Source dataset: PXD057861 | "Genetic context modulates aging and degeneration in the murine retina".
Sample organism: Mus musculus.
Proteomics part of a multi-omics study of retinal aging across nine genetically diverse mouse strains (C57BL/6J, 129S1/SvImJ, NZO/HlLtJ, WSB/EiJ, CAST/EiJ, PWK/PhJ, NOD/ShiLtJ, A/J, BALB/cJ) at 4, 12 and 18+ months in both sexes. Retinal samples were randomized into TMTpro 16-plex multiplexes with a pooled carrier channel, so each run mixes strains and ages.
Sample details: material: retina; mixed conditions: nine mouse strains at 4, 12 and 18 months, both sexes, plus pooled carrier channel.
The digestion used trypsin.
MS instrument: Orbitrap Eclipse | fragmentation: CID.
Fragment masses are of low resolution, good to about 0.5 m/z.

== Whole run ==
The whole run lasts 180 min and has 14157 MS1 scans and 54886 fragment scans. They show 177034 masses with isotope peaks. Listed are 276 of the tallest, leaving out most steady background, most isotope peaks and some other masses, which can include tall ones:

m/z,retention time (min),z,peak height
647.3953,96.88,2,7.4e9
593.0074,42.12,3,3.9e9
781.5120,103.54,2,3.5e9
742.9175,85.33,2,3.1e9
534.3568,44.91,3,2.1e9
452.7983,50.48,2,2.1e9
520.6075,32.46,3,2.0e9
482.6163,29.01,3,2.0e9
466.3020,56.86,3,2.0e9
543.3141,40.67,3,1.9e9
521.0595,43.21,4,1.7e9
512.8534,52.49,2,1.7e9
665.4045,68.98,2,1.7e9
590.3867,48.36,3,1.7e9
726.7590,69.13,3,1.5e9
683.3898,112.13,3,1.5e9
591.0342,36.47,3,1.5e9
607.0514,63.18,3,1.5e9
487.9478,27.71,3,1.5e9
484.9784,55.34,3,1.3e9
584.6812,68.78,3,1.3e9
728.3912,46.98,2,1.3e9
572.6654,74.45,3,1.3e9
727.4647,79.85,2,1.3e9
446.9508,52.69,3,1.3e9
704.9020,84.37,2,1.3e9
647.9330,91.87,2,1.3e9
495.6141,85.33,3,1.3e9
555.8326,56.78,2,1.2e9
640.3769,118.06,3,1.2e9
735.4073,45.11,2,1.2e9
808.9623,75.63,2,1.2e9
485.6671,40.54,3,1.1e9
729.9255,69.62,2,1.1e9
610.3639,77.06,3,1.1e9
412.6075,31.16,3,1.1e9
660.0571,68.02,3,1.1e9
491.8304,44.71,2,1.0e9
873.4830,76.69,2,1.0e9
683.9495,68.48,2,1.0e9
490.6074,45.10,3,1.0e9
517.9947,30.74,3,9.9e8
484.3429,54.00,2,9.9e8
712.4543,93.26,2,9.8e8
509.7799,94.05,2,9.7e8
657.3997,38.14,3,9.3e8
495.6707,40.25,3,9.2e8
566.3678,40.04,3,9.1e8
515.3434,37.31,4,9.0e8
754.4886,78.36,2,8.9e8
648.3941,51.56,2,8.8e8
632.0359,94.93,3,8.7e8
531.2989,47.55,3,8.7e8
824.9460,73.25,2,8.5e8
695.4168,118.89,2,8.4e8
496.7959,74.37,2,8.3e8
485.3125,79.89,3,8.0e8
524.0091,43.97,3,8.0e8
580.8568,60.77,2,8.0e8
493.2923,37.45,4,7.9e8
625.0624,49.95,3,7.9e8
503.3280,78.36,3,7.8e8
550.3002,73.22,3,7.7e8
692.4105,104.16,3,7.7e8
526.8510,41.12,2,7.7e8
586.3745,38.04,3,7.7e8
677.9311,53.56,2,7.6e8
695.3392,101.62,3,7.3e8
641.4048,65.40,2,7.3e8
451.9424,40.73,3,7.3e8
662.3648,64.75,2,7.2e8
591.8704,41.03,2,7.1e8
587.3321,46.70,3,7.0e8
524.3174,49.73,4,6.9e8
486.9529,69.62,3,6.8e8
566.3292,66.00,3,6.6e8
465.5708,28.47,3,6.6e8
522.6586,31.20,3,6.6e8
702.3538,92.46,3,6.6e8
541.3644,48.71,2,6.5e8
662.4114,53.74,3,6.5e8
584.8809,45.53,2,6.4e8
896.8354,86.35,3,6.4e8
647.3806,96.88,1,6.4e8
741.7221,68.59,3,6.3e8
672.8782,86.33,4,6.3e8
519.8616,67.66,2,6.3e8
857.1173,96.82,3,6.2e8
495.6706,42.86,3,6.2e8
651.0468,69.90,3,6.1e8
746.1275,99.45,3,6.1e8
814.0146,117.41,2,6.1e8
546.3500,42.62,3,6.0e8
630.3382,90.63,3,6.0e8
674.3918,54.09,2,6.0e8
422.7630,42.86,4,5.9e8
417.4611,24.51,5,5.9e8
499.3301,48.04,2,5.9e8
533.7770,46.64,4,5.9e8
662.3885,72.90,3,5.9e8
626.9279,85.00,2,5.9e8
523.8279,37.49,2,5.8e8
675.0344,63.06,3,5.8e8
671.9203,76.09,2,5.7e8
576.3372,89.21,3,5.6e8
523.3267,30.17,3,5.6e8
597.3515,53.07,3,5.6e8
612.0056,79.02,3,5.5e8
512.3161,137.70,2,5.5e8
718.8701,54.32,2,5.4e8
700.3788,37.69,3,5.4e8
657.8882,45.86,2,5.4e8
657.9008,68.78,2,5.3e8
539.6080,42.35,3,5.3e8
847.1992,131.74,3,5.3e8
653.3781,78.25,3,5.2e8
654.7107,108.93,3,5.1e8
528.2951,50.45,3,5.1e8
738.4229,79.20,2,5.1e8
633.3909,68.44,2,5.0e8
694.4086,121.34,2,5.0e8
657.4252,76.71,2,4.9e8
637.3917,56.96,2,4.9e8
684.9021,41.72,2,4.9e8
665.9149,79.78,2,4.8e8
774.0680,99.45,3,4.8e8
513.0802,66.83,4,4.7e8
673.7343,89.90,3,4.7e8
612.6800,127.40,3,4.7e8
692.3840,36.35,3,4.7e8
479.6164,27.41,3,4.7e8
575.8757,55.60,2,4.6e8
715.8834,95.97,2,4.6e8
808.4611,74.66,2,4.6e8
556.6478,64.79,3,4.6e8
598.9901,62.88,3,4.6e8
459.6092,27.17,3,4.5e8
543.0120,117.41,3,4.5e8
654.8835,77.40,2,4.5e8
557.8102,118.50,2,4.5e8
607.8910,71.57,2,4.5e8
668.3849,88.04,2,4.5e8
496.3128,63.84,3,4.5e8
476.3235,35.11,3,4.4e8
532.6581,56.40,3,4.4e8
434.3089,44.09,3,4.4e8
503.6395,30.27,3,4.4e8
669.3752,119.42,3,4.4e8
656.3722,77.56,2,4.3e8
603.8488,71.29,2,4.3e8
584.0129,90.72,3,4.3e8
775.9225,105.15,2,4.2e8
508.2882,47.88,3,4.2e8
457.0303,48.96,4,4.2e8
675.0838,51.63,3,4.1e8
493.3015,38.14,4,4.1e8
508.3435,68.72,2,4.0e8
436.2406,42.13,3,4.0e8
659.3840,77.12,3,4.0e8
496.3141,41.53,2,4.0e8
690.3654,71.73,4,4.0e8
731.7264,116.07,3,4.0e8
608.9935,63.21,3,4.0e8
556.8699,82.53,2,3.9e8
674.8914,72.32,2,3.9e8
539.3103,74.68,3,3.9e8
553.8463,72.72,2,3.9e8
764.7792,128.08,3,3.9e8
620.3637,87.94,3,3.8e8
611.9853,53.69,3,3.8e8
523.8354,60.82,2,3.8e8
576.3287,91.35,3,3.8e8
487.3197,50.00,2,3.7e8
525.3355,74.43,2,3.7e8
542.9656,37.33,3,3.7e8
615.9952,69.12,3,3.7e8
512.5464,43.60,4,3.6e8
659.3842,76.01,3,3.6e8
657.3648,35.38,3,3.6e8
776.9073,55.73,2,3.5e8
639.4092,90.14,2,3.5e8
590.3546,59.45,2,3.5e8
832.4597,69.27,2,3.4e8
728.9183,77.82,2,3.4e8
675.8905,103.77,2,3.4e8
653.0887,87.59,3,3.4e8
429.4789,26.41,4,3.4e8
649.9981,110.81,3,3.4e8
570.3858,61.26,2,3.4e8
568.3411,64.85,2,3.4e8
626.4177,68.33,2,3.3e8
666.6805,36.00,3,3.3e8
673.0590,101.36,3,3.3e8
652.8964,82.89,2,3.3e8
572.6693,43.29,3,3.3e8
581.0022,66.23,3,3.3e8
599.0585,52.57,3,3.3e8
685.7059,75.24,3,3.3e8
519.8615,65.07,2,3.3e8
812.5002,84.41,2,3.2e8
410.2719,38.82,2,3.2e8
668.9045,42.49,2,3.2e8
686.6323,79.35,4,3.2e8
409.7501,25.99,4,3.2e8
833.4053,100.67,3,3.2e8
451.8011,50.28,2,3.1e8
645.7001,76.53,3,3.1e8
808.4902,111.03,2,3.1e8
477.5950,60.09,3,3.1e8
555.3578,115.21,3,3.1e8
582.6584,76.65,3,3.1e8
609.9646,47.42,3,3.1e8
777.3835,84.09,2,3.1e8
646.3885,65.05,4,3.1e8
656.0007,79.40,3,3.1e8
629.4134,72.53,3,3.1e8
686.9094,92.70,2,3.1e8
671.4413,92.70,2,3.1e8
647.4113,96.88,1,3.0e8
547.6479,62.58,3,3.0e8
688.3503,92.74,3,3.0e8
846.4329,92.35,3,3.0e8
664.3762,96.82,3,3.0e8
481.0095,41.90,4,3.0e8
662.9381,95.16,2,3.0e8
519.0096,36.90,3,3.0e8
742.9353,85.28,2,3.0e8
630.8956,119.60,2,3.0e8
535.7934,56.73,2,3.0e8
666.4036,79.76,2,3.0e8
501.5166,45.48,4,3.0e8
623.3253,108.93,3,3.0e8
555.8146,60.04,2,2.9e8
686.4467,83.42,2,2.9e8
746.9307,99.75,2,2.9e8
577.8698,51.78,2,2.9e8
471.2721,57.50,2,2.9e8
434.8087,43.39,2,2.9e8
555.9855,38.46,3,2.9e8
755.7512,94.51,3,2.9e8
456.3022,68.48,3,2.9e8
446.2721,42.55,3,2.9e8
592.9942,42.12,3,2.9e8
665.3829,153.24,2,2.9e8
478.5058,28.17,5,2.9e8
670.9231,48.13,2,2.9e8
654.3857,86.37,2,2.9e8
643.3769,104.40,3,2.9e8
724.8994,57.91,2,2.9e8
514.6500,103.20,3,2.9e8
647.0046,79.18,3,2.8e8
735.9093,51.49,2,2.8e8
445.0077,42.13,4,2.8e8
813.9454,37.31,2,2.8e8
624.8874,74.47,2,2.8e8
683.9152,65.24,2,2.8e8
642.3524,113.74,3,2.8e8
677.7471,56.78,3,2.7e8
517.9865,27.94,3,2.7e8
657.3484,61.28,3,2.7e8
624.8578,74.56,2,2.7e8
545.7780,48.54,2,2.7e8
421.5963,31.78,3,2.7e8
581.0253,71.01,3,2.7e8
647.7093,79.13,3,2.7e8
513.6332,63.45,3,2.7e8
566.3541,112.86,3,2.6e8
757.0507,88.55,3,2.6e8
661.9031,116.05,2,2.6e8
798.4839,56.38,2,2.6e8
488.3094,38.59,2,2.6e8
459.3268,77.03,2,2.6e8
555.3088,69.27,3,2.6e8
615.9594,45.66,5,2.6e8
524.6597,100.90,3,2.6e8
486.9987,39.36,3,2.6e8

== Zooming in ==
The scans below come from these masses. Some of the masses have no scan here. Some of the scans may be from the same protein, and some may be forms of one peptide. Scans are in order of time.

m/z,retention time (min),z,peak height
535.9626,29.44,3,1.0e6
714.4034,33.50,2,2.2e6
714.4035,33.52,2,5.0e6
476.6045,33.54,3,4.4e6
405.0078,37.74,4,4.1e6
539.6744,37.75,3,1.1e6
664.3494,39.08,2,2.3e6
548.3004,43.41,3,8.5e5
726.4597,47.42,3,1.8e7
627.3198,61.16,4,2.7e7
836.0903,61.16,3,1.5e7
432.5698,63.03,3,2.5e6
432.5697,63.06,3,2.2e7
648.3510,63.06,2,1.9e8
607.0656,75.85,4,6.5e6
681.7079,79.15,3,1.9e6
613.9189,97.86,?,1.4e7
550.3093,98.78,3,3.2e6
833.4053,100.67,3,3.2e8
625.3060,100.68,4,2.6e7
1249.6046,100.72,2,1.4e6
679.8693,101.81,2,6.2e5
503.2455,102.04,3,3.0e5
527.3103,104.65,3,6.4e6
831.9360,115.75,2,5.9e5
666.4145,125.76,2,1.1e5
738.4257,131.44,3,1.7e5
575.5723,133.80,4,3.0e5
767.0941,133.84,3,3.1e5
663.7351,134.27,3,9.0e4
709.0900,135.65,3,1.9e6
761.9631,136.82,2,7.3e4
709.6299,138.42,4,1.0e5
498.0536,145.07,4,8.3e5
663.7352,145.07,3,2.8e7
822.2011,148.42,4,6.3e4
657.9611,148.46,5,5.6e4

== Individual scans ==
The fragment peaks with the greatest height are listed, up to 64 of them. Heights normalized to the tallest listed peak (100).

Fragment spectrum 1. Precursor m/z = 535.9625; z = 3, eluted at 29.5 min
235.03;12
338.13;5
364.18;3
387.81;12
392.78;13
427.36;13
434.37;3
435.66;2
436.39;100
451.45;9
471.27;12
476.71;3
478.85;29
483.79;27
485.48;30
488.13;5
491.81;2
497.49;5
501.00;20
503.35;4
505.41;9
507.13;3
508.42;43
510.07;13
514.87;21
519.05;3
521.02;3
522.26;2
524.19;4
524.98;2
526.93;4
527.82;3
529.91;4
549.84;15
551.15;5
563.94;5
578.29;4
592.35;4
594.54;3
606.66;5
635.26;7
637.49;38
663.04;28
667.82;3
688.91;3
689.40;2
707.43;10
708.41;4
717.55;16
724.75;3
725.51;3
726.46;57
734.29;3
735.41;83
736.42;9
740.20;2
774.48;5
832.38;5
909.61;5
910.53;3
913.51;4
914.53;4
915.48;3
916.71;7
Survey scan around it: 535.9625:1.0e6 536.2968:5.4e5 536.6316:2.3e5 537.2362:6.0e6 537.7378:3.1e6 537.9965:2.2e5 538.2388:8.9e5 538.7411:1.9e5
Peaks accounted for: 451.45 y1 +K[TMTpro], 508.42 y2 +G, 637.49 y3 +E, 774.48 y4 +H, 387.81 y4++, 436.39 y5++ +P, 501.00 y6++ +E, 505.41 b2 +[TMTpro]-AE, 735.41 b4 +TE, 485.48 b6++ +PH, 549.84 b7++ +E, 434.37 y1-NH3, 427.36 y5-H2O++, 717.55 b4-H2O, 736.42 b4 isotope
Best match: [TMTpro]-AETEPHEGK[TMTpro]
Conf.: 0.99
Not ruled out: none close

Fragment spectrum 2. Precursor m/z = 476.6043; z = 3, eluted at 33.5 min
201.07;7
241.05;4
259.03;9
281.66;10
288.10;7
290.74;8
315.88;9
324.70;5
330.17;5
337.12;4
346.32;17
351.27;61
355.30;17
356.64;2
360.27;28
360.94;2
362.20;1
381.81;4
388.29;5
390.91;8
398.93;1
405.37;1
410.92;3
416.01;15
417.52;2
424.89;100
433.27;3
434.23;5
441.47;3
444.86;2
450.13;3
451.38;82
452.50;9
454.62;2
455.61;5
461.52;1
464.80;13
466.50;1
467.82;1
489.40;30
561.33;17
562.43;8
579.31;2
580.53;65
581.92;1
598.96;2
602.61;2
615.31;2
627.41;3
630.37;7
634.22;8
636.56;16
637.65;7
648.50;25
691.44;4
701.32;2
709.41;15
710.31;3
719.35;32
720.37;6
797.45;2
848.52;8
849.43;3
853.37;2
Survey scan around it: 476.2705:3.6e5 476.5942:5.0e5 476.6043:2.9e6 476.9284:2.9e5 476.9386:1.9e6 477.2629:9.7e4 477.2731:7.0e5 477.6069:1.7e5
Peaks accounted for: 451.38 y1 +K[TMTpro], 580.53 y2 +E, 290.74 y2++, 709.41 y3 +E, 355.30 y3++, 390.91 y4++ +A, 561.33 b4, 648.50 b5 +S, 324.70 b5++, 719.35 b6 +A, 360.27 b6++, 848.52 b7 +E, 424.89 b7++, 630.37 b5-H2O, 315.88 b5-H2O++, 351.27 b6-H2O++, 416.01 b7-H2O++, 489.40 b8++ or y7-H2O++, 452.50 y1 isotope, 710.31 y3 isotope, 720.37 b6 isotope, 849.43 b7 isotope
Best match: [TMTpro]-GAGASAEEK[TMTpro]
Conf.: 0.99
Not ruled out: none close

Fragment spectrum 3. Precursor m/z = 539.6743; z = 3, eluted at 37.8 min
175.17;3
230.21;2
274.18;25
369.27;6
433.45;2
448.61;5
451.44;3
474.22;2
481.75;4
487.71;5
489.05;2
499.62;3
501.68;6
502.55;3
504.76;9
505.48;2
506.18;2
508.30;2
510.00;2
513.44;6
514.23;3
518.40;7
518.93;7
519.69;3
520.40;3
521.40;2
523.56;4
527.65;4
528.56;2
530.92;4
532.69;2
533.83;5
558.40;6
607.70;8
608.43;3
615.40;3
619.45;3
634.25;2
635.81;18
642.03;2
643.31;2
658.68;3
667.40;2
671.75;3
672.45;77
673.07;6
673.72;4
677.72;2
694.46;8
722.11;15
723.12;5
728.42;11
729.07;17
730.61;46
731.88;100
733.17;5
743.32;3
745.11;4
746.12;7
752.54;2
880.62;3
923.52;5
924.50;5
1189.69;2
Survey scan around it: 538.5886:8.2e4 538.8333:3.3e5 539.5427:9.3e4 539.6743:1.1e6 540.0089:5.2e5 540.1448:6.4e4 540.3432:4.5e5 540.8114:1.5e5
Peaks accounted for: 175.17 y1 +R, 274.18 y2 +V, 615.40 y5 +LVE, 752.54 y6 +H, 880.62 y7 +Q, 558.40 b4++, 607.70 b5++ +V, 672.45 b6++ +E, 722.11 b7++ +V
Best match: [TMTpro]-K[TMTpro]QHLVEVR
Conf.: 0.99
Not ruled out: none close

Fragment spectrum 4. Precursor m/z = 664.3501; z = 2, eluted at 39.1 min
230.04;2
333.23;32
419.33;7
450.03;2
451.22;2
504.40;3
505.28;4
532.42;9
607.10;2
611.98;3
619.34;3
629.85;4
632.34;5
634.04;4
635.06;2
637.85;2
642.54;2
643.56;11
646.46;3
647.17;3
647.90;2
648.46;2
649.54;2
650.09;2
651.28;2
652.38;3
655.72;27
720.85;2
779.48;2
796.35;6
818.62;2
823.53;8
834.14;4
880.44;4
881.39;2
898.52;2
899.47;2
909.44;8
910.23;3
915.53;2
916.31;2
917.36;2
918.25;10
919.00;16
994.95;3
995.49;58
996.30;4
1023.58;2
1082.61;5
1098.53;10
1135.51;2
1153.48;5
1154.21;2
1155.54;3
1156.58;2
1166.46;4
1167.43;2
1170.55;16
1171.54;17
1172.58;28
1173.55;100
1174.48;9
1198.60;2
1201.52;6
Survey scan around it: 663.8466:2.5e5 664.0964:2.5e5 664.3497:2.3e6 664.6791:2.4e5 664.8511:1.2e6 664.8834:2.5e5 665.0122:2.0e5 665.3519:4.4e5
Peaks accounted for: 333.23 y3 +SAR, 505.28 y5 +GD, 796.35 y7 +QY, 909.44 y8 +I, 419.33 b1 +[TMTpro]-N, 532.42 b2 +I, 823.53 b4 +QY, 880.44 b5 +G, 995.49 b6 +D, 1082.61 b7 +S, 1153.48 b8 +A, 642.54 b3-H2O, 643.56 b3-NH3, 504.40 a2, 632.34 a3, 881.39 b5 isotope, 996.30 b6 isotope
Best match: [TMTpro]-NIQYGDSAR
Conf.: 0.99
Not ruled out: none close

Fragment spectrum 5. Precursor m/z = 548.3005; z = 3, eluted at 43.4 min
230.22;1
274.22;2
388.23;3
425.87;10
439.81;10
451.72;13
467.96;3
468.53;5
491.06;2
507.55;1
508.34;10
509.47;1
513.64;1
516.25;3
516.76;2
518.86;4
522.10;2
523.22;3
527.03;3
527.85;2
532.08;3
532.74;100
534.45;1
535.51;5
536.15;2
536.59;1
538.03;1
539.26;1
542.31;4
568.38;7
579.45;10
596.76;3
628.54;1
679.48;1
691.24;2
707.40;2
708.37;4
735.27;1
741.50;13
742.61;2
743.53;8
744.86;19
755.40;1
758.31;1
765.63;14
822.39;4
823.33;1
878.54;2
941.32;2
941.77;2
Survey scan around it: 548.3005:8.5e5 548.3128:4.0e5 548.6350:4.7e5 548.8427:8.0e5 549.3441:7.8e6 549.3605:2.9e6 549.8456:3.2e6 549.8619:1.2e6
Peaks accounted for: 579.45 y3 +AGK[TMTpro], 708.37 y4 +E, 765.63 y5 +G, 451.72 y6++ +H, 741.50 b3 +[TMTpro]-YC[Carbamidomethyl]L, 439.81 b4++ +H, 532.74 b6++ +GE, 568.38 b7++ +A, 596.76 b8++ +G, 508.34 y2 or y7++, 742.61 b3 isotope
Best match: [TMTpro]-YC[Carbamidomethyl]LHGEAGK[TMTpro]
Conf.: 0.99
Not ruled out: none close

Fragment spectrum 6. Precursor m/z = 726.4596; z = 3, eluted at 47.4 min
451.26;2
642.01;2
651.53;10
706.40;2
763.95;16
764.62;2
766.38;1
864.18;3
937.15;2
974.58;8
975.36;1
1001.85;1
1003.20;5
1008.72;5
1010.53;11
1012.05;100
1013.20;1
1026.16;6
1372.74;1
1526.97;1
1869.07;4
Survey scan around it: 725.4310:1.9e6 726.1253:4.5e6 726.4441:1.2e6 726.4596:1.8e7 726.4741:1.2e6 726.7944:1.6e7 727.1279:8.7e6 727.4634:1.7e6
Peaks accounted for: 451.26 y1 +K[TMTpro], 651.53 y3 +AE, 766.38 y4 +D, 1008.72 y6 +LE, 642.01 b3++ +[TMTpro]-K[TMTpro]K[TMTpro]L, 706.40 b4++ +E, 1526.97 b5 +D, 763.95 b5++, 864.18 b7++ +AE
Best match: [TMTpro]-K[TMTpro]K[TMTpro]LEDAEK[TMTpro]
Conf.: 0.50
Not ruled out: [TMTpro]-K[TMTpro]LK[TMTpro]EDAEK[TMTpro] (confidence 0.40)

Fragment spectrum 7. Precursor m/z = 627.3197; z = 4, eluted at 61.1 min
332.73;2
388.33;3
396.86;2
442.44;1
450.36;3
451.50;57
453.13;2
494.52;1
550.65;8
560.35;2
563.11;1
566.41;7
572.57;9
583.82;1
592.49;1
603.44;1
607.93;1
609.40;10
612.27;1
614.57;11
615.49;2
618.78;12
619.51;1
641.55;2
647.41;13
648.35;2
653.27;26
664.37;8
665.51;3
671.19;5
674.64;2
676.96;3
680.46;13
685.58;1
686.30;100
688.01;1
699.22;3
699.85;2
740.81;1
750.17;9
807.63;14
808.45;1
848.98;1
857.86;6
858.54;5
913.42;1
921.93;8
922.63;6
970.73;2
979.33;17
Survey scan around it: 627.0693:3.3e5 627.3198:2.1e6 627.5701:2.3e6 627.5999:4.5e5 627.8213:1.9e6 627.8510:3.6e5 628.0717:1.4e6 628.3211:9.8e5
Peaks accounted for: 451.50 y1 +K[TMTpro], 550.65 y2 +V, 671.19 y9++, 750.17 b10++, 807.63 b11++ +D, 921.93 b13++ +TQ, 979.33 b14++ +N, 647.41 y3-NH3, 648.35 y3-NH3 isotope
Best match: [TMTpro]-EIYSHMTC[Carbamidomethyl]ATDTQNVK[TMTpro]
Conf.: 0.99
Not ruled out: none close

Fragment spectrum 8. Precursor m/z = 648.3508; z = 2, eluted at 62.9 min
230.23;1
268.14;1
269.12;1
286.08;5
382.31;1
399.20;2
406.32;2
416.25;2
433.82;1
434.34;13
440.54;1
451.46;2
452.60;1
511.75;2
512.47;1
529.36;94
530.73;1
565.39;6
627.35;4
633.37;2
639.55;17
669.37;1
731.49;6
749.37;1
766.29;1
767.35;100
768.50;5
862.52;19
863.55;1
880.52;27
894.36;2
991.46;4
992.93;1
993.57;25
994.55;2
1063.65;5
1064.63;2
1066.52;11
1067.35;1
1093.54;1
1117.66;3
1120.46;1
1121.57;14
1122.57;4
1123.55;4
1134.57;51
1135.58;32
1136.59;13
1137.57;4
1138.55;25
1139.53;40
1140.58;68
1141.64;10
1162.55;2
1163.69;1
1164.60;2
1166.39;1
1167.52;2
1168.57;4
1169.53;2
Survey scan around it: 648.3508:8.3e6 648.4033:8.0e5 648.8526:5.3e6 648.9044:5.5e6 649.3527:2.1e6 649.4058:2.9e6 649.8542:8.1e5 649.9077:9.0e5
Peaks accounted for: 416.25 y3 +IQR, 529.36 y4 +I, 731.49 y6 +SD, 862.52 y7 +M, 434.34 b1 +[TMTpro]-E, 565.39 b2 +M, 767.35 b4 +SD, 880.52 b5 +I, 993.57 b6 +I, 1121.57 b7 +Q, 399.20 y3-NH3, 627.35 y5-NH3, 639.55 precursor-H2O++, 768.50 b4 isotope, 863.55 y7 isotope, 994.55 b6 isotope, 1122.57 b7 isotope
Best match: [TMTpro]-EMSDIIQR
Conf.: 0.99
Not ruled out: none close

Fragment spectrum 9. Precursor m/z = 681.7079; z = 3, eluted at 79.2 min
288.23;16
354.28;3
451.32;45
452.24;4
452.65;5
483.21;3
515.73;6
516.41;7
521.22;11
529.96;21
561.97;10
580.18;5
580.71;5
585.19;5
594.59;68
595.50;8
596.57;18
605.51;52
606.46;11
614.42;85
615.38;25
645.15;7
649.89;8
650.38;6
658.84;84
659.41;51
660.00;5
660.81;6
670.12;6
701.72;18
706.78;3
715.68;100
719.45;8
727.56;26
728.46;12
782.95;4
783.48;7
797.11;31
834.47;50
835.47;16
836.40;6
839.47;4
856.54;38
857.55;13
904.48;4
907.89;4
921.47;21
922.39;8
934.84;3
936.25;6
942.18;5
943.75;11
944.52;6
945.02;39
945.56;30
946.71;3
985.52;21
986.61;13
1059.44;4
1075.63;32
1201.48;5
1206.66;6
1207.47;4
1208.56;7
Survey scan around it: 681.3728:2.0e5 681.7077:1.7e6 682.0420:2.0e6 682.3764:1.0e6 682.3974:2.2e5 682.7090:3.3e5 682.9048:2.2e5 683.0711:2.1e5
Peaks accounted for: 451.32 y1 +K[TMTpro], 614.42 y2 +Y, 727.56 y3 +L, 856.54 y4 +E, 985.52 y5 +E, 561.97 y6++ +H, 605.51 y7++ +S, 834.47 b5, 921.47 b6 +S, 529.96 b7++ +H, 594.59 b8++ +E, 658.84 b9++ +E, 715.68 b10++ +L, 797.11 b11++ +Y, 839.47 y4-NH3, 649.89 b9-H2O++, 521.22 b7-H2O++ or b7-NH3++, 615.38 y2 isotope, 728.46 y3 isotope, 835.47 b5 isotope, 857.55 y4 isotope, 922.39 b6 isotope, 986.61 y5 isotope
Best match: [TMTpro]-GLMLDSHEELYK[TMTpro]
Conf.: 0.99
Not ruled out: none close

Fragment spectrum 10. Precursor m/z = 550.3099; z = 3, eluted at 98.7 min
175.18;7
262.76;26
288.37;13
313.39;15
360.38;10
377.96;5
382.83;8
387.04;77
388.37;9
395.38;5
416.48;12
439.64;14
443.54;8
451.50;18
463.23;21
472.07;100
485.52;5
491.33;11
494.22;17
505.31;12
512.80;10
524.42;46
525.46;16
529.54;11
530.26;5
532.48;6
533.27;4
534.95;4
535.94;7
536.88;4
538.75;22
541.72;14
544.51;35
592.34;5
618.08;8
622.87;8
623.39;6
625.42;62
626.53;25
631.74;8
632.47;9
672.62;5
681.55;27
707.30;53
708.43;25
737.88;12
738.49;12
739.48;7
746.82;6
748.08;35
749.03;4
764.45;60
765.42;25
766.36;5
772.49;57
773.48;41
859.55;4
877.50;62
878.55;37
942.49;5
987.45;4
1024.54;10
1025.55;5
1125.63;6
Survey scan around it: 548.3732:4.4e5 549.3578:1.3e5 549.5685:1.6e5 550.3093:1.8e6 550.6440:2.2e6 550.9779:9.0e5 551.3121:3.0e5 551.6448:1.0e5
Peaks accounted for: 175.18 y1 +R, 288.37 y2 +L, 524.42 y4 +HV, 262.76 y4++, 625.42 y5 +T, 313.39 y5++, 772.49 y6 +F, 443.54 y7++ +L, 942.49 y8 +G, 472.07 y8++, 529.54 y9++ +D, 491.33 b1 +[TMTpro]-W, 592.34 b2 +T, 707.30 b3 +D, 764.45 b4 +G, 382.83 b4++, 877.50 b5 +L, 439.64 b5++, 1024.54 b6 +F, 512.80 b6++, 1125.63 b7 +T, 631.74 b8++ +H, 681.55 b9++ +V, 737.88 b10++ +L, 859.55 b5-H2O, 622.87 b8-H2O++, 387.04 y6++ or y10+++, 544.51 precursor-H2O+++, 525.46 y4 isotope, 626.53 y5 isotope, 708.43 b3 isotope, 765.42 b4 isotope, 878.55 b5 isotope, 1025.55 b6 isotope
Best match: [TMTpro]-WTDGLFTHVLR
Conf.: 0.99
Not ruled out: none close

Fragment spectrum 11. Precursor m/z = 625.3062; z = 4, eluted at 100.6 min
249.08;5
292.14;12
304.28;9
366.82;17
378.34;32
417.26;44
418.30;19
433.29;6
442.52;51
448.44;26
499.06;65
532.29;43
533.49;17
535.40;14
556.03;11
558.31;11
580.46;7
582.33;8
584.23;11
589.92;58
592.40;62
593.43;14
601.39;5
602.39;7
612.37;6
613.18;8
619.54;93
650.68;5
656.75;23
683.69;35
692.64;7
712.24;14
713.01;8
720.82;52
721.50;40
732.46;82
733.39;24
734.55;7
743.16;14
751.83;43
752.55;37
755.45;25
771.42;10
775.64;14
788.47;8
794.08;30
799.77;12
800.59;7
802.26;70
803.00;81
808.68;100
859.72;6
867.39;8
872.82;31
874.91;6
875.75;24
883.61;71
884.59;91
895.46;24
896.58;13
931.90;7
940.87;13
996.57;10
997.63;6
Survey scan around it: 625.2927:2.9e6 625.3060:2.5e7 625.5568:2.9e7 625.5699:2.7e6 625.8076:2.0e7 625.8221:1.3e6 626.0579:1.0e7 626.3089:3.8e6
Peaks accounted for: 304.28 y2 +ER, 417.26 y3 +L, 532.29 y4 +D, 619.54 y5 +S, 732.46 y6 +L, 366.82 y6++, 895.46 y7 +Y, 448.44 y7++, 558.31 y9++ +GY, 751.83 y13++, 808.68 y14++ +L, 872.82 y15++ +Q, 592.40 b3 +[TMTpro]-ASE, 755.45 b4 +Y, 996.57 b6 +QL, 556.03 b7++ +N, 656.75 b9++ +DS, 692.64 b10++ +A, 720.82 b11++ +G, 802.26 b12++ +Y, 601.39 y5-H2O, 602.39 y5-NH3, 874.91 b13-H2O++, 593.43 b3 isotope, 733.39 y6 isotope, 896.58 y7 isotope, 997.63 b6 isotope
Best match: [TMTpro]-ASEYQLNDSAGYYLSDLER
Conf.: 0.99
Not ruled out: none close

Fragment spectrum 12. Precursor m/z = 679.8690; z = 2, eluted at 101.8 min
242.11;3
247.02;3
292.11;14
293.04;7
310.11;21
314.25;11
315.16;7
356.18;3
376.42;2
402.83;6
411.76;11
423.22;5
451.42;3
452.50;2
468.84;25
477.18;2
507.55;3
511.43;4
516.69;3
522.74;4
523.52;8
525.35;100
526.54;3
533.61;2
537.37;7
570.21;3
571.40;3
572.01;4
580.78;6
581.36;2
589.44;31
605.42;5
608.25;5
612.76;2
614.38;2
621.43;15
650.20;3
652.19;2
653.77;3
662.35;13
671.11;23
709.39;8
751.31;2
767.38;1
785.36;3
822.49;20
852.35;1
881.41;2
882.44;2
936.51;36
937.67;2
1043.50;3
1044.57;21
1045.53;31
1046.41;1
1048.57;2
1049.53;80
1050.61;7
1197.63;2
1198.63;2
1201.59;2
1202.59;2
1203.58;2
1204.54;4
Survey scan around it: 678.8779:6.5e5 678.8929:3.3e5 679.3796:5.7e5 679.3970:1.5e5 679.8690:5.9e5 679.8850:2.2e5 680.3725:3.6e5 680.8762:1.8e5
Peaks accounted for: 310.11 y2 +QY, 423.22 y3 +I, 537.37 y4 +N, 650.20 y5 +L, 608.25 b3 +[TMTpro]-AMT, 709.39 b4 +T, 822.49 b5 +L, 936.51 b6 +N, 1049.53 b7 +I, 292.11 y2-H2O, 671.11 precursor-H2O++, 937.67 b6 isotope, 1050.61 b7 isotope
Best match: [TMTpro]-AMTTLNIQY
Conf.: 0.99
Not ruled out: none close

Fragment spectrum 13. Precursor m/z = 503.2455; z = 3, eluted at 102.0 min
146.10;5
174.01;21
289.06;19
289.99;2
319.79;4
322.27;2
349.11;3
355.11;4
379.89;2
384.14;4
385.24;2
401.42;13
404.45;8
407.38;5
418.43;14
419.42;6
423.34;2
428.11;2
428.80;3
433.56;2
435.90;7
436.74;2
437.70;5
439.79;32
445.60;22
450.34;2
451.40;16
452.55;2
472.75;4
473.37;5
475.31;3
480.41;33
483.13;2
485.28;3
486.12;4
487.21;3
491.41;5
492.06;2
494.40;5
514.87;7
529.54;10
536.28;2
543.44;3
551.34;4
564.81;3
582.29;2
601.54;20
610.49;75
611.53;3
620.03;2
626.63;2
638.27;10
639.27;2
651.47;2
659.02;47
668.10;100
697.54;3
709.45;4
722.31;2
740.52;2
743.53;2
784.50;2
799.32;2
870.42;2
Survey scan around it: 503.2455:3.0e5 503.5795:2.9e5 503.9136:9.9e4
Peaks accounted for: 322.27 y2 +FR, 423.34 y3 +T, 480.41 y4 +G, 551.34 y5 +A, 638.27 y6 +S, 709.45 y7 +A, 355.11 y7++, 404.45 y8++ +V, 610.49 y12++, 668.10 y13++ +D, 174.01 b1 +[Acetyl]-M, 289.06 b2 +D, 485.28 b4 +PV, 799.32 b7 +SQV, 870.42 b8 +A, 514.87 b10++ +SA, 601.54 y12-H2O++, 146.10 a1, 639.27 y6 isotope
Best match: [Acetyl]-MDPVSQVASAGTFR
Conf.: 0.99
Not ruled out: none close

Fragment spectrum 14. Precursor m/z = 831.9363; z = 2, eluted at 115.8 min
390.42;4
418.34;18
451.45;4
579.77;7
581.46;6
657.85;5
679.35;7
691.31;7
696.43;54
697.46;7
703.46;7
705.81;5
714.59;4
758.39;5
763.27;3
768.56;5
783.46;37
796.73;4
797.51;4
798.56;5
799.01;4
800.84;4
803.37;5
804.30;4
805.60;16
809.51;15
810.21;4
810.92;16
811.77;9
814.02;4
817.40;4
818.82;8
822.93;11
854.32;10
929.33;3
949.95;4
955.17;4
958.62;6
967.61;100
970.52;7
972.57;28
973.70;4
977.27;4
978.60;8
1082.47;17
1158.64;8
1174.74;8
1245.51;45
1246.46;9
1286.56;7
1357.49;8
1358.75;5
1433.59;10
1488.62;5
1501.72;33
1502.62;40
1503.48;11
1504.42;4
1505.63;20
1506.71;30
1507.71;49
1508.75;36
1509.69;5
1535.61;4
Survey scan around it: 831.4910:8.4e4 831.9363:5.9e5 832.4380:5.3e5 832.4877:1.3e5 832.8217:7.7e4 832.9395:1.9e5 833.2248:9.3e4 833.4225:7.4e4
Peaks accounted for: 691.31 y5, 854.32 y6 +Y, 967.61 y7 +L, 1082.47 y8 +D, 1245.51 y9 +Y, 418.34 b1 +[TMTpro]-L, 581.46 b2 +Y, 696.43 b3 +D, 809.51 b4 +L, 972.57 b5 +Y, 1158.64 b6 +W, 1286.56 b7 +Q, 390.42 a1, 822.93 precursor-H2O++, 697.46 b3 isotope, 973.70 b5 isotope, 1246.46 y9 isotope
Best match: [TMTpro]-LYDLYWQAMR
Conf.: 0.99
Not ruled out: none close

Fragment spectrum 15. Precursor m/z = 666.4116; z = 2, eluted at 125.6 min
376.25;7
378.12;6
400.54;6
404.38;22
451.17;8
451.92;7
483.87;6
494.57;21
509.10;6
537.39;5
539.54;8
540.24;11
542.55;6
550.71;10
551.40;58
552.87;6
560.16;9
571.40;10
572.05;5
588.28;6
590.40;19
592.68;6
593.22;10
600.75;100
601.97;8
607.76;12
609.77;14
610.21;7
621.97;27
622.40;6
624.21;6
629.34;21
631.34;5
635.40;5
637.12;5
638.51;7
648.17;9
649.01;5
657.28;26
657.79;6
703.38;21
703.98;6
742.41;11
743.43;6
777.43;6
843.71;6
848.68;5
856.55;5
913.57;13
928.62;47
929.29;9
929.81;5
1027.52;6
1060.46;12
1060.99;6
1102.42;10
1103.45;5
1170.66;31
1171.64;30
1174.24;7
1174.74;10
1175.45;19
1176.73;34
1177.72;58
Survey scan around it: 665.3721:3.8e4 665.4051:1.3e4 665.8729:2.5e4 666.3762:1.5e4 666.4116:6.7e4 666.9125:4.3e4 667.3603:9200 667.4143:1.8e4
Peaks accounted for: 629.34 y5, 742.41 y6 +L, 928.62 y7 +W, 404.38 b1 +[TMTpro]-V, 590.40 b2 +W, 703.38 b3 +L, 913.57 b5 +PL, 1060.46 b6 +F, 376.25 a1, 657.28 precursor-H2O++, 743.43 y6 isotope
Best match: [TMTpro]-VWLPLFPR
Conf.: 0.75
Not ruled out: none close

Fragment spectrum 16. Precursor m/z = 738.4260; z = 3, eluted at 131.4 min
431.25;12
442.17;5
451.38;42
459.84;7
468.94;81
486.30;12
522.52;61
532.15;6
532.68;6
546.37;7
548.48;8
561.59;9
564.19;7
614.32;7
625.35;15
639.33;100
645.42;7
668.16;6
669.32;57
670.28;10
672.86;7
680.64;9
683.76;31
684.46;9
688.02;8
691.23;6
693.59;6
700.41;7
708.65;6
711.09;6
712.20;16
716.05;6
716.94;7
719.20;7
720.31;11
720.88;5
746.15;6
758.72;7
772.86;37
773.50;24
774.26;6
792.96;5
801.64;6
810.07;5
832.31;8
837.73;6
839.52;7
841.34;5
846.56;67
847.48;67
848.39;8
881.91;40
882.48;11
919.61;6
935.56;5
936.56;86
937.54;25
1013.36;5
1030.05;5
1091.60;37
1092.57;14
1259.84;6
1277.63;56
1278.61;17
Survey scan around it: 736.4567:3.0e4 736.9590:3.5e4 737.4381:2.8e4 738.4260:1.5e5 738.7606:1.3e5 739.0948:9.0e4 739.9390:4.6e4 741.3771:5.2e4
Peaks accounted for: 451.38 y1 +K[TMTpro], 522.52 y2 +A, 669.32 y3 +F, 839.52 y5 +GL, 936.56 y6 +P, 468.94 y6++, 683.76 y9++ +PFW, 847.48 b6, 1091.60 b8 +PF, 546.37 b8++, 1277.63 b9 +W, 639.33 b9++, 688.02 b10++ +P, 772.86 b12++ +GL, 846.56 b13++ +F, 881.91 b14++ +A, 700.41 b5-H2O, 670.28 y3 isotope, 848.39 b6 isotope, 937.54 y6 isotope, 1092.57 b8 isotope, 1278.61 b9 isotope
Best match: [TMTpro]-AGVSVEPFWPGLFAK[TMTpro]
Conf.: 0.99
Not ruled out: none close

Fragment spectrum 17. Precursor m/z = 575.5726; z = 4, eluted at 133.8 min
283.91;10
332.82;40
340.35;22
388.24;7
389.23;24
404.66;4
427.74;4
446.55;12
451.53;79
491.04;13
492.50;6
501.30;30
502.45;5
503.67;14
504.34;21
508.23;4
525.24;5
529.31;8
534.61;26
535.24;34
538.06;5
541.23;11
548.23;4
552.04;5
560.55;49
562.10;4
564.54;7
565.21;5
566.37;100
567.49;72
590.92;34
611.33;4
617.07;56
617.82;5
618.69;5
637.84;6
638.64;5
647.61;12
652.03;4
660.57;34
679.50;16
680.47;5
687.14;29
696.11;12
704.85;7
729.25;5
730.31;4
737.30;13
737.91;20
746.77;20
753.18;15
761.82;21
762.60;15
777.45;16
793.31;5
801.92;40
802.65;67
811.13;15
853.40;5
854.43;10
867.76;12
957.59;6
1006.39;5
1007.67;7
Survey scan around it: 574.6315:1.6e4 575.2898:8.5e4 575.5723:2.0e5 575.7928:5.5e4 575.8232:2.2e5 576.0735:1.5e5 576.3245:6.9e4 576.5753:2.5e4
Peaks accounted for: 451.53 y1 +K[TMTpro], 566.37 y2 +D, 283.91 y2++, 679.50 y3 +L, 340.35 y3++, 491.04 y6++ +ATE, 534.61 y7++ +S, 590.92 y8++ +L, 647.61 y9++ +L, 761.82 y11++ +ND, 777.45 b4, 560.55 b7++ +NDL, 617.07 b8++ +L, 660.57 b9++ +S, 746.77 b11++ +AT, 811.13 b12++ +E, 867.76 b13++ +L, 753.18 y11-H2O++, 687.14 b10-H2O++, 801.92 b12-H2O++, 696.11 b10++ or y10-H2O++, 680.47 y3 isotope
Best match: [TMTpro]-DFPLNDLLSATELDK[TMTpro]
Conf.: 0.99
Not ruled out: none close

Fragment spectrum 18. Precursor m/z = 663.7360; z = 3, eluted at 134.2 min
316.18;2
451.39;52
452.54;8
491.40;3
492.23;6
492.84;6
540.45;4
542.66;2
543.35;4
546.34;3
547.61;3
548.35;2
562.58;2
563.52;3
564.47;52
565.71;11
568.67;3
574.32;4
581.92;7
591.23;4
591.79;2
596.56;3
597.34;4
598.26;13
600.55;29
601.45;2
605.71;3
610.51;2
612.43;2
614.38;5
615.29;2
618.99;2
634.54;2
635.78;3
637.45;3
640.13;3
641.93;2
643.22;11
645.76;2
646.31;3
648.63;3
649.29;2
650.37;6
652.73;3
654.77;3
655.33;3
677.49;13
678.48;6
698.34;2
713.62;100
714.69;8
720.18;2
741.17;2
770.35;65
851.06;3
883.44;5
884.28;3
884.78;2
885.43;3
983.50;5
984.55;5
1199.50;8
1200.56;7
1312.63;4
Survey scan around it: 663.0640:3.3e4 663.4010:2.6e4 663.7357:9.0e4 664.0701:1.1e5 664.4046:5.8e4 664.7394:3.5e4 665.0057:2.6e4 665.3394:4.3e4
Peaks accounted for: 451.39 y1 +K[TMTpro], 564.47 y2 +I, 677.49 y3 +I, 698.34 b3 +[TMTpro]-FVF, 983.50 b6 +DAV, 1199.50 b8 +TD, 600.55 b8++, 1312.63 b9 +I, 713.62 b10++ +I, 770.35 b11++ +I, 452.54 y1 isotope, 678.48 y3 isotope, 1200.56 b8 isotope
Best match: [TMTpro]-FVFDAVTDIIIK[TMTpro]
Conf.: 0.99
Not ruled out: none close

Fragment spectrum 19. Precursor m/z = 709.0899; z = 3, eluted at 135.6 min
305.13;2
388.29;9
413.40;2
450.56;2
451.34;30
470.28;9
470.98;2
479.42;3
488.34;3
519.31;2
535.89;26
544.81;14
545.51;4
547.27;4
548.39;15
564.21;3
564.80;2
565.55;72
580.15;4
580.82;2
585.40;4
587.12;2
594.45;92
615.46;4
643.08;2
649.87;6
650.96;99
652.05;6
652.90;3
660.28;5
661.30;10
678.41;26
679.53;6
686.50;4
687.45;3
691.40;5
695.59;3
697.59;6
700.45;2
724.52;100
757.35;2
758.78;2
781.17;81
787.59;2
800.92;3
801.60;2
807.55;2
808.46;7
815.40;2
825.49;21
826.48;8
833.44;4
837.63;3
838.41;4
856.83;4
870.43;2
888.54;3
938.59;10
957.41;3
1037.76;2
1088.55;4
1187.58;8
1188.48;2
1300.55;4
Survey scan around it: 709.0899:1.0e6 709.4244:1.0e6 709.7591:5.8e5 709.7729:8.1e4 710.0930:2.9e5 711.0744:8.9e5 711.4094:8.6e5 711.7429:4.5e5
Peaks accounted for: 451.34 y1 +K[TMTpro], 565.55 y2 +N, 678.41 y3 +L, 825.49 y4 +F, 938.59 y5 +L, 470.28 y5++, 1037.76 y6 +V, 519.31 y6++, 615.46 b2 +[TMTpro]-YF, 686.50 b3 +A, 888.54 b5 +TT, 488.34 b6++ +S, 1088.55 b7 +I, 544.81 b7++, 1187.58 b8 +V, 594.45 b8++, 650.96 b9++ +L, 724.52 b10++ +F, 781.17 b11++ +L, 548.39 y2-NH3, 808.46 y4-NH3, 870.43 b5-H2O, 535.89 b7-H2O++, 679.53 y3 isotope, 826.48 y4 isotope, 1188.48 b8 isotope
Best match: [TMTpro]-YFATTSIVLFLNK[TMTpro]
Conf.: 0.99
Not ruled out: none close

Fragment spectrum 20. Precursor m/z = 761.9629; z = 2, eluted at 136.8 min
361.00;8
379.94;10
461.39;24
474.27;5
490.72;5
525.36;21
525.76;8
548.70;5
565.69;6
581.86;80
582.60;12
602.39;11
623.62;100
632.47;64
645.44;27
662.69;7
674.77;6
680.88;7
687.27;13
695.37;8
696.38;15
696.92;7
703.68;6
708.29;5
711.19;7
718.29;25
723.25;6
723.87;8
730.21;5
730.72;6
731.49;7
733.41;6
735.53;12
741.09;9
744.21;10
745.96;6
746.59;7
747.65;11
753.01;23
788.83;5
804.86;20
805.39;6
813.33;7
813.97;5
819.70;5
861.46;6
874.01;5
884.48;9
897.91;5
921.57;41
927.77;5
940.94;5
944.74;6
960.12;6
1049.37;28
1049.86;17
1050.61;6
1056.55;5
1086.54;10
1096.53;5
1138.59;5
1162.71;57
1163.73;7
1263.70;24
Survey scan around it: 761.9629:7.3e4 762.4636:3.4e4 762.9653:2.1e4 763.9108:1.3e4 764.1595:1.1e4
Peaks accounted for: 474.27 y4, 602.39 y5 +Q, 645.44 b3 +[TMTpro]-VLQ, 921.57 b5 +LY, 1049.86 b6 +Q, 1162.71 b7 +I, 1263.70 b8 +T, 861.46 y7-NH3, 753.01 precursor-H2O++, 1163.73 b7 isotope
Best match: [TMTpro]-VLQLYQITQI
Conf.: 0.99
Not ruled out: none close

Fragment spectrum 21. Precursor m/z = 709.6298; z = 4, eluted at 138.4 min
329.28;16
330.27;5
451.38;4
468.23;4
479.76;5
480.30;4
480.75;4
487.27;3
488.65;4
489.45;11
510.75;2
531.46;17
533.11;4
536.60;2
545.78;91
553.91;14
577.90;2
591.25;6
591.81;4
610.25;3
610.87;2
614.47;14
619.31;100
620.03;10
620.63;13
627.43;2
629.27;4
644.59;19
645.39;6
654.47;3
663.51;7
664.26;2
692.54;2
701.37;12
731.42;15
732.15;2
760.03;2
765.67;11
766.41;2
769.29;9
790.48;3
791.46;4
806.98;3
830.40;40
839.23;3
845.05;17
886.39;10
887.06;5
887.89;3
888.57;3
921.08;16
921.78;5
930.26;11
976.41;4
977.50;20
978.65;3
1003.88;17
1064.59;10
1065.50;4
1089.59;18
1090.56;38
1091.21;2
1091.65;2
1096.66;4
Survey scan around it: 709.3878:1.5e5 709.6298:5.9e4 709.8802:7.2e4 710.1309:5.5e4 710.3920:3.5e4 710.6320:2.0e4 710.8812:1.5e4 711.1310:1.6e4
Peaks accounted for: 531.46 y4, 644.59 y5 +L, 830.40 y6 +W, 977.50 y7 +F, 489.45 y7++, 1064.59 y8 +S, 701.37 b11++, 886.39 b14++ +QEI, 930.26 b15++ +S, 1003.88 b16++ +F, 1096.66 b17++ +W, 627.43 y5-NH3, 921.08 b15-H2O++, 765.67 b12++ or y12-H2O++, 645.39 y5 isotope, 978.65 y7 isotope, 1065.50 y8 isotope
Best match: [TMTpro]-LDRDPASGTALQEISFWLNLER
Conf.: 0.99
Not ruled out: none close

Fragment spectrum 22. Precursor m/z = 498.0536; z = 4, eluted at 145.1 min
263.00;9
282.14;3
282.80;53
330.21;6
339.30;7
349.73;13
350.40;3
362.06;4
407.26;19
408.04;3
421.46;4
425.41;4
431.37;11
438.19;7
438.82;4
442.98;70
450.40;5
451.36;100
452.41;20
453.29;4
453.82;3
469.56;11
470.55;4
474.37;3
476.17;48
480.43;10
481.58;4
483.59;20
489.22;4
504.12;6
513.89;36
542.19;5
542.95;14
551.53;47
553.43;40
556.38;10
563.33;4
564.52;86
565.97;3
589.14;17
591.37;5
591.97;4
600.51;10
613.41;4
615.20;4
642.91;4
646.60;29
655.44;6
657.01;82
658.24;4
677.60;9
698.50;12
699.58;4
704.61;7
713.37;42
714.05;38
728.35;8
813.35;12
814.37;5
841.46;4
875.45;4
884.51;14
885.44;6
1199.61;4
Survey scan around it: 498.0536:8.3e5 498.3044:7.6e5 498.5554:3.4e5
The same neutral mass as scan 18, in a different charge state, but 11 min later. The peaks in common include that scan's b3, b8, b8++, b10++, y1, y2 and y3.
Peaks accounted for: 451.36 y1 +K[TMTpro], 564.52 y2 +I, 282.80 y2++, 677.60 y3 +I, 339.30 y3++, 504.12 y6++ +TDI, 553.43 y7++ +V, 589.14 y8++ +A, 646.60 y9++ +D, 551.53 b2 +[TMTpro]-FV, 698.50 b3 +F, 349.73 b3++, 813.35 b4 +D, 407.26 b4++, 884.51 b5 +A, 442.98 b5++, 542.95 b7++ +VT, 1199.61 b8 +D, 600.51 b8++, 657.01 b9++ +I, 713.37 b10++ +I, 483.59 b6-H2O++, 699.58 b3 isotope, 814.37 b4 isotope, 885.44 b5 isotope
Best match: [TMTpro]-FVFDAVTDIIIK[TMTpro]
Conf.: 0.99
Not ruled out: none close

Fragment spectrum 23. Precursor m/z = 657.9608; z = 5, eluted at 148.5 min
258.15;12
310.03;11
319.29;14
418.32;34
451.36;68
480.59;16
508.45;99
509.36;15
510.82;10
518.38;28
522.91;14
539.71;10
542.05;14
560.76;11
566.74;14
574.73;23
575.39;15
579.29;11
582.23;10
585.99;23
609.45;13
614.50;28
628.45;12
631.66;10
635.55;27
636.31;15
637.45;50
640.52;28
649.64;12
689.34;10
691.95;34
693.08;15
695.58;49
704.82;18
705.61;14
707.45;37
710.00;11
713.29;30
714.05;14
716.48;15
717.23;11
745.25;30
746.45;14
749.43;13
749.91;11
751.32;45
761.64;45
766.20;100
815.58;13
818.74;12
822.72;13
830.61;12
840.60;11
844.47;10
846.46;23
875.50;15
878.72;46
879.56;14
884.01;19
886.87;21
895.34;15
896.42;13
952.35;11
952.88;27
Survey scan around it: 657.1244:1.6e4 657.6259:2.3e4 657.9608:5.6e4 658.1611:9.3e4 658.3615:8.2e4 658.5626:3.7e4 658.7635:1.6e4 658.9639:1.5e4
Peaks accounted for: 451.36 y1 +K[TMTpro], 508.45 y2 +G, 637.45 y3 +E, 319.29 y3++, 518.38 y7++, 691.95 y10++ +YAI, 878.72 y13++ +PYI, 418.32 b1 +[TMTpro]-I, 614.50 b3 +PV, 509.36 y2 isotope
Best match: [TMTpro]-IPVTDEEQTNVPYIYAIGDILEGK[TMTpro]
Conf.: 0.90
Not ruled out: none close

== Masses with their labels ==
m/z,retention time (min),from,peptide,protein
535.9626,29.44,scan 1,[TMTpro]-AETEPHEGK[TMTpro],Bud31
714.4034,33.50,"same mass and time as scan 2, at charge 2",[TMTpro]-GAGASAEEK[TMTpro],Gnat1
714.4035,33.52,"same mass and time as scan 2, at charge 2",[TMTpro]-GAGASAEEK[TMTpro],Gnat1
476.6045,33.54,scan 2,[TMTpro]-GAGASAEEK[TMTpro],Gnat1
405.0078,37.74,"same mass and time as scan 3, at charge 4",[TMTpro]-K[TMTpro]QHLVEVR,Dync1h1
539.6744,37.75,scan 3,[TMTpro]-K[TMTpro]QHLVEVR,Dync1h1
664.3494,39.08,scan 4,[TMTpro]-NIQYGDSAR,Gnat1
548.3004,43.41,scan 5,[TMTpro]-YC[Carbamidomethyl]LHGEAGK[TMTpro],Pds5a
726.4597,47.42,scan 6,[TMTpro]-K[TMTpro]K[TMTpro]LEDAEK[TMTpro] (only a guess),-
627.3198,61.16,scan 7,[TMTpro]-EIYSHMTC[Carbamidomethyl]ATDTQNVK[TMTpro],Gnat1 (or a close relative)
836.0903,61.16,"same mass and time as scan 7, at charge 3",[TMTpro]-EIYSHMTC[Carbamidomethyl]ATDTQNVK[TMTpro],Gnat1 (or a close relative)
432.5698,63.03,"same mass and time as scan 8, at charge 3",[TMTpro]-EMSDIIQR,Gnat1
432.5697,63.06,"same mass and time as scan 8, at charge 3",[TMTpro]-EMSDIIQR,Gnat1
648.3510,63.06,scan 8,[TMTpro]-EMSDIIQR,Gnat1
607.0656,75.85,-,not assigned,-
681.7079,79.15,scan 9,[TMTpro]-GLMLDSHEELYK[TMTpro],Dync1h1
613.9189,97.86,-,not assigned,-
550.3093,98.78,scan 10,[TMTpro]-WTDGLFTHVLR,Dync1h1
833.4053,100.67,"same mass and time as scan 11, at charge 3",[TMTpro]-ASEYQLNDSAGYYLSDLER,Gnat1
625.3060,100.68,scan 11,[TMTpro]-ASEYQLNDSAGYYLSDLER,Gnat1
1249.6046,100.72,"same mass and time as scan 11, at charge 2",[TMTpro]-ASEYQLNDSAGYYLSDLER,Gnat1
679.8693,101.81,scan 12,[TMTpro]-AMTTLNIQY,Gnat1
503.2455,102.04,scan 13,[Acetyl]-MDPVSQVASAGTFR,Synpr
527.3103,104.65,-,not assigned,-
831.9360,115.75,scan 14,[TMTpro]-LYDLYWQAMR,Mybbp1a
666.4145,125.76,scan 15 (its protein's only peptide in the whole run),[TMTpro]-VWLPLFPR (uncertain),"Ric1, if the peptide is right (rests on one peptide)"
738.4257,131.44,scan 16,[TMTpro]-AGVSVEPFWPGLFAK[TMTpro],Rplp1
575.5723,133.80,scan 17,[TMTpro]-DFPLNDLLSATELDK[TMTpro],Dync1h1
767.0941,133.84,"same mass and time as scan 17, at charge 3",[TMTpro]-DFPLNDLLSATELDK[TMTpro],Dync1h1
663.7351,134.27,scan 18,[TMTpro]-FVFDAVTDIIIK[TMTpro],Gnat1 (or a close relative)
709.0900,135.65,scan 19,[TMTpro]-YFATTSIVLFLNK[TMTpro],Gnat1 (or a close relative)
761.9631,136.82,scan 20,[TMTpro]-VLQLYQITQI,Dync1h1
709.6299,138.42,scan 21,[TMTpro]-LDRDPASGTALQEISFWLNLER,Dync1h1
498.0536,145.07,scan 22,[TMTpro]-FVFDAVTDIIIK[TMTpro],Gnat1 (or a close relative)
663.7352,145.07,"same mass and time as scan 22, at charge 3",[TMTpro]-FVFDAVTDIIIK[TMTpro],Gnat1 (or a close relative)
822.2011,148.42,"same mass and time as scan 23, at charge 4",[TMTpro]-IPVTDEEQTNVPYIYAIGDILEGK[TMTpro],Txnrd1
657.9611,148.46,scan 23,[TMTpro]-IPVTDEEQTNVPYIYAIGDILEGK[TMTpro],Txnrd1

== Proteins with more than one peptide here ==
- Scans 2, 4, 7, 8, 11, 12, 18, 19 and 22: 8 peptides of Guanine nucleotide-binding protein G(t) subunit alpha-1 (Gnat1, P20612). These scans cover residues 2-10, 83-96, 118-125, 139-157, 254-266 and 314-341 of its 350 residues. 3 of the peptides could also come from a close relative.
- Scans 3, 9, 10, 17, 20 and 21: 6 peptides of Cytoplasmic dynein 1 heavy chain 1 (Dync1h1, Q9JHU4). These scans cover residues 260-281, 336-350, 2205-2214, 2273-2283, 3039-3050 and 3299-3306 of its 4644 residues.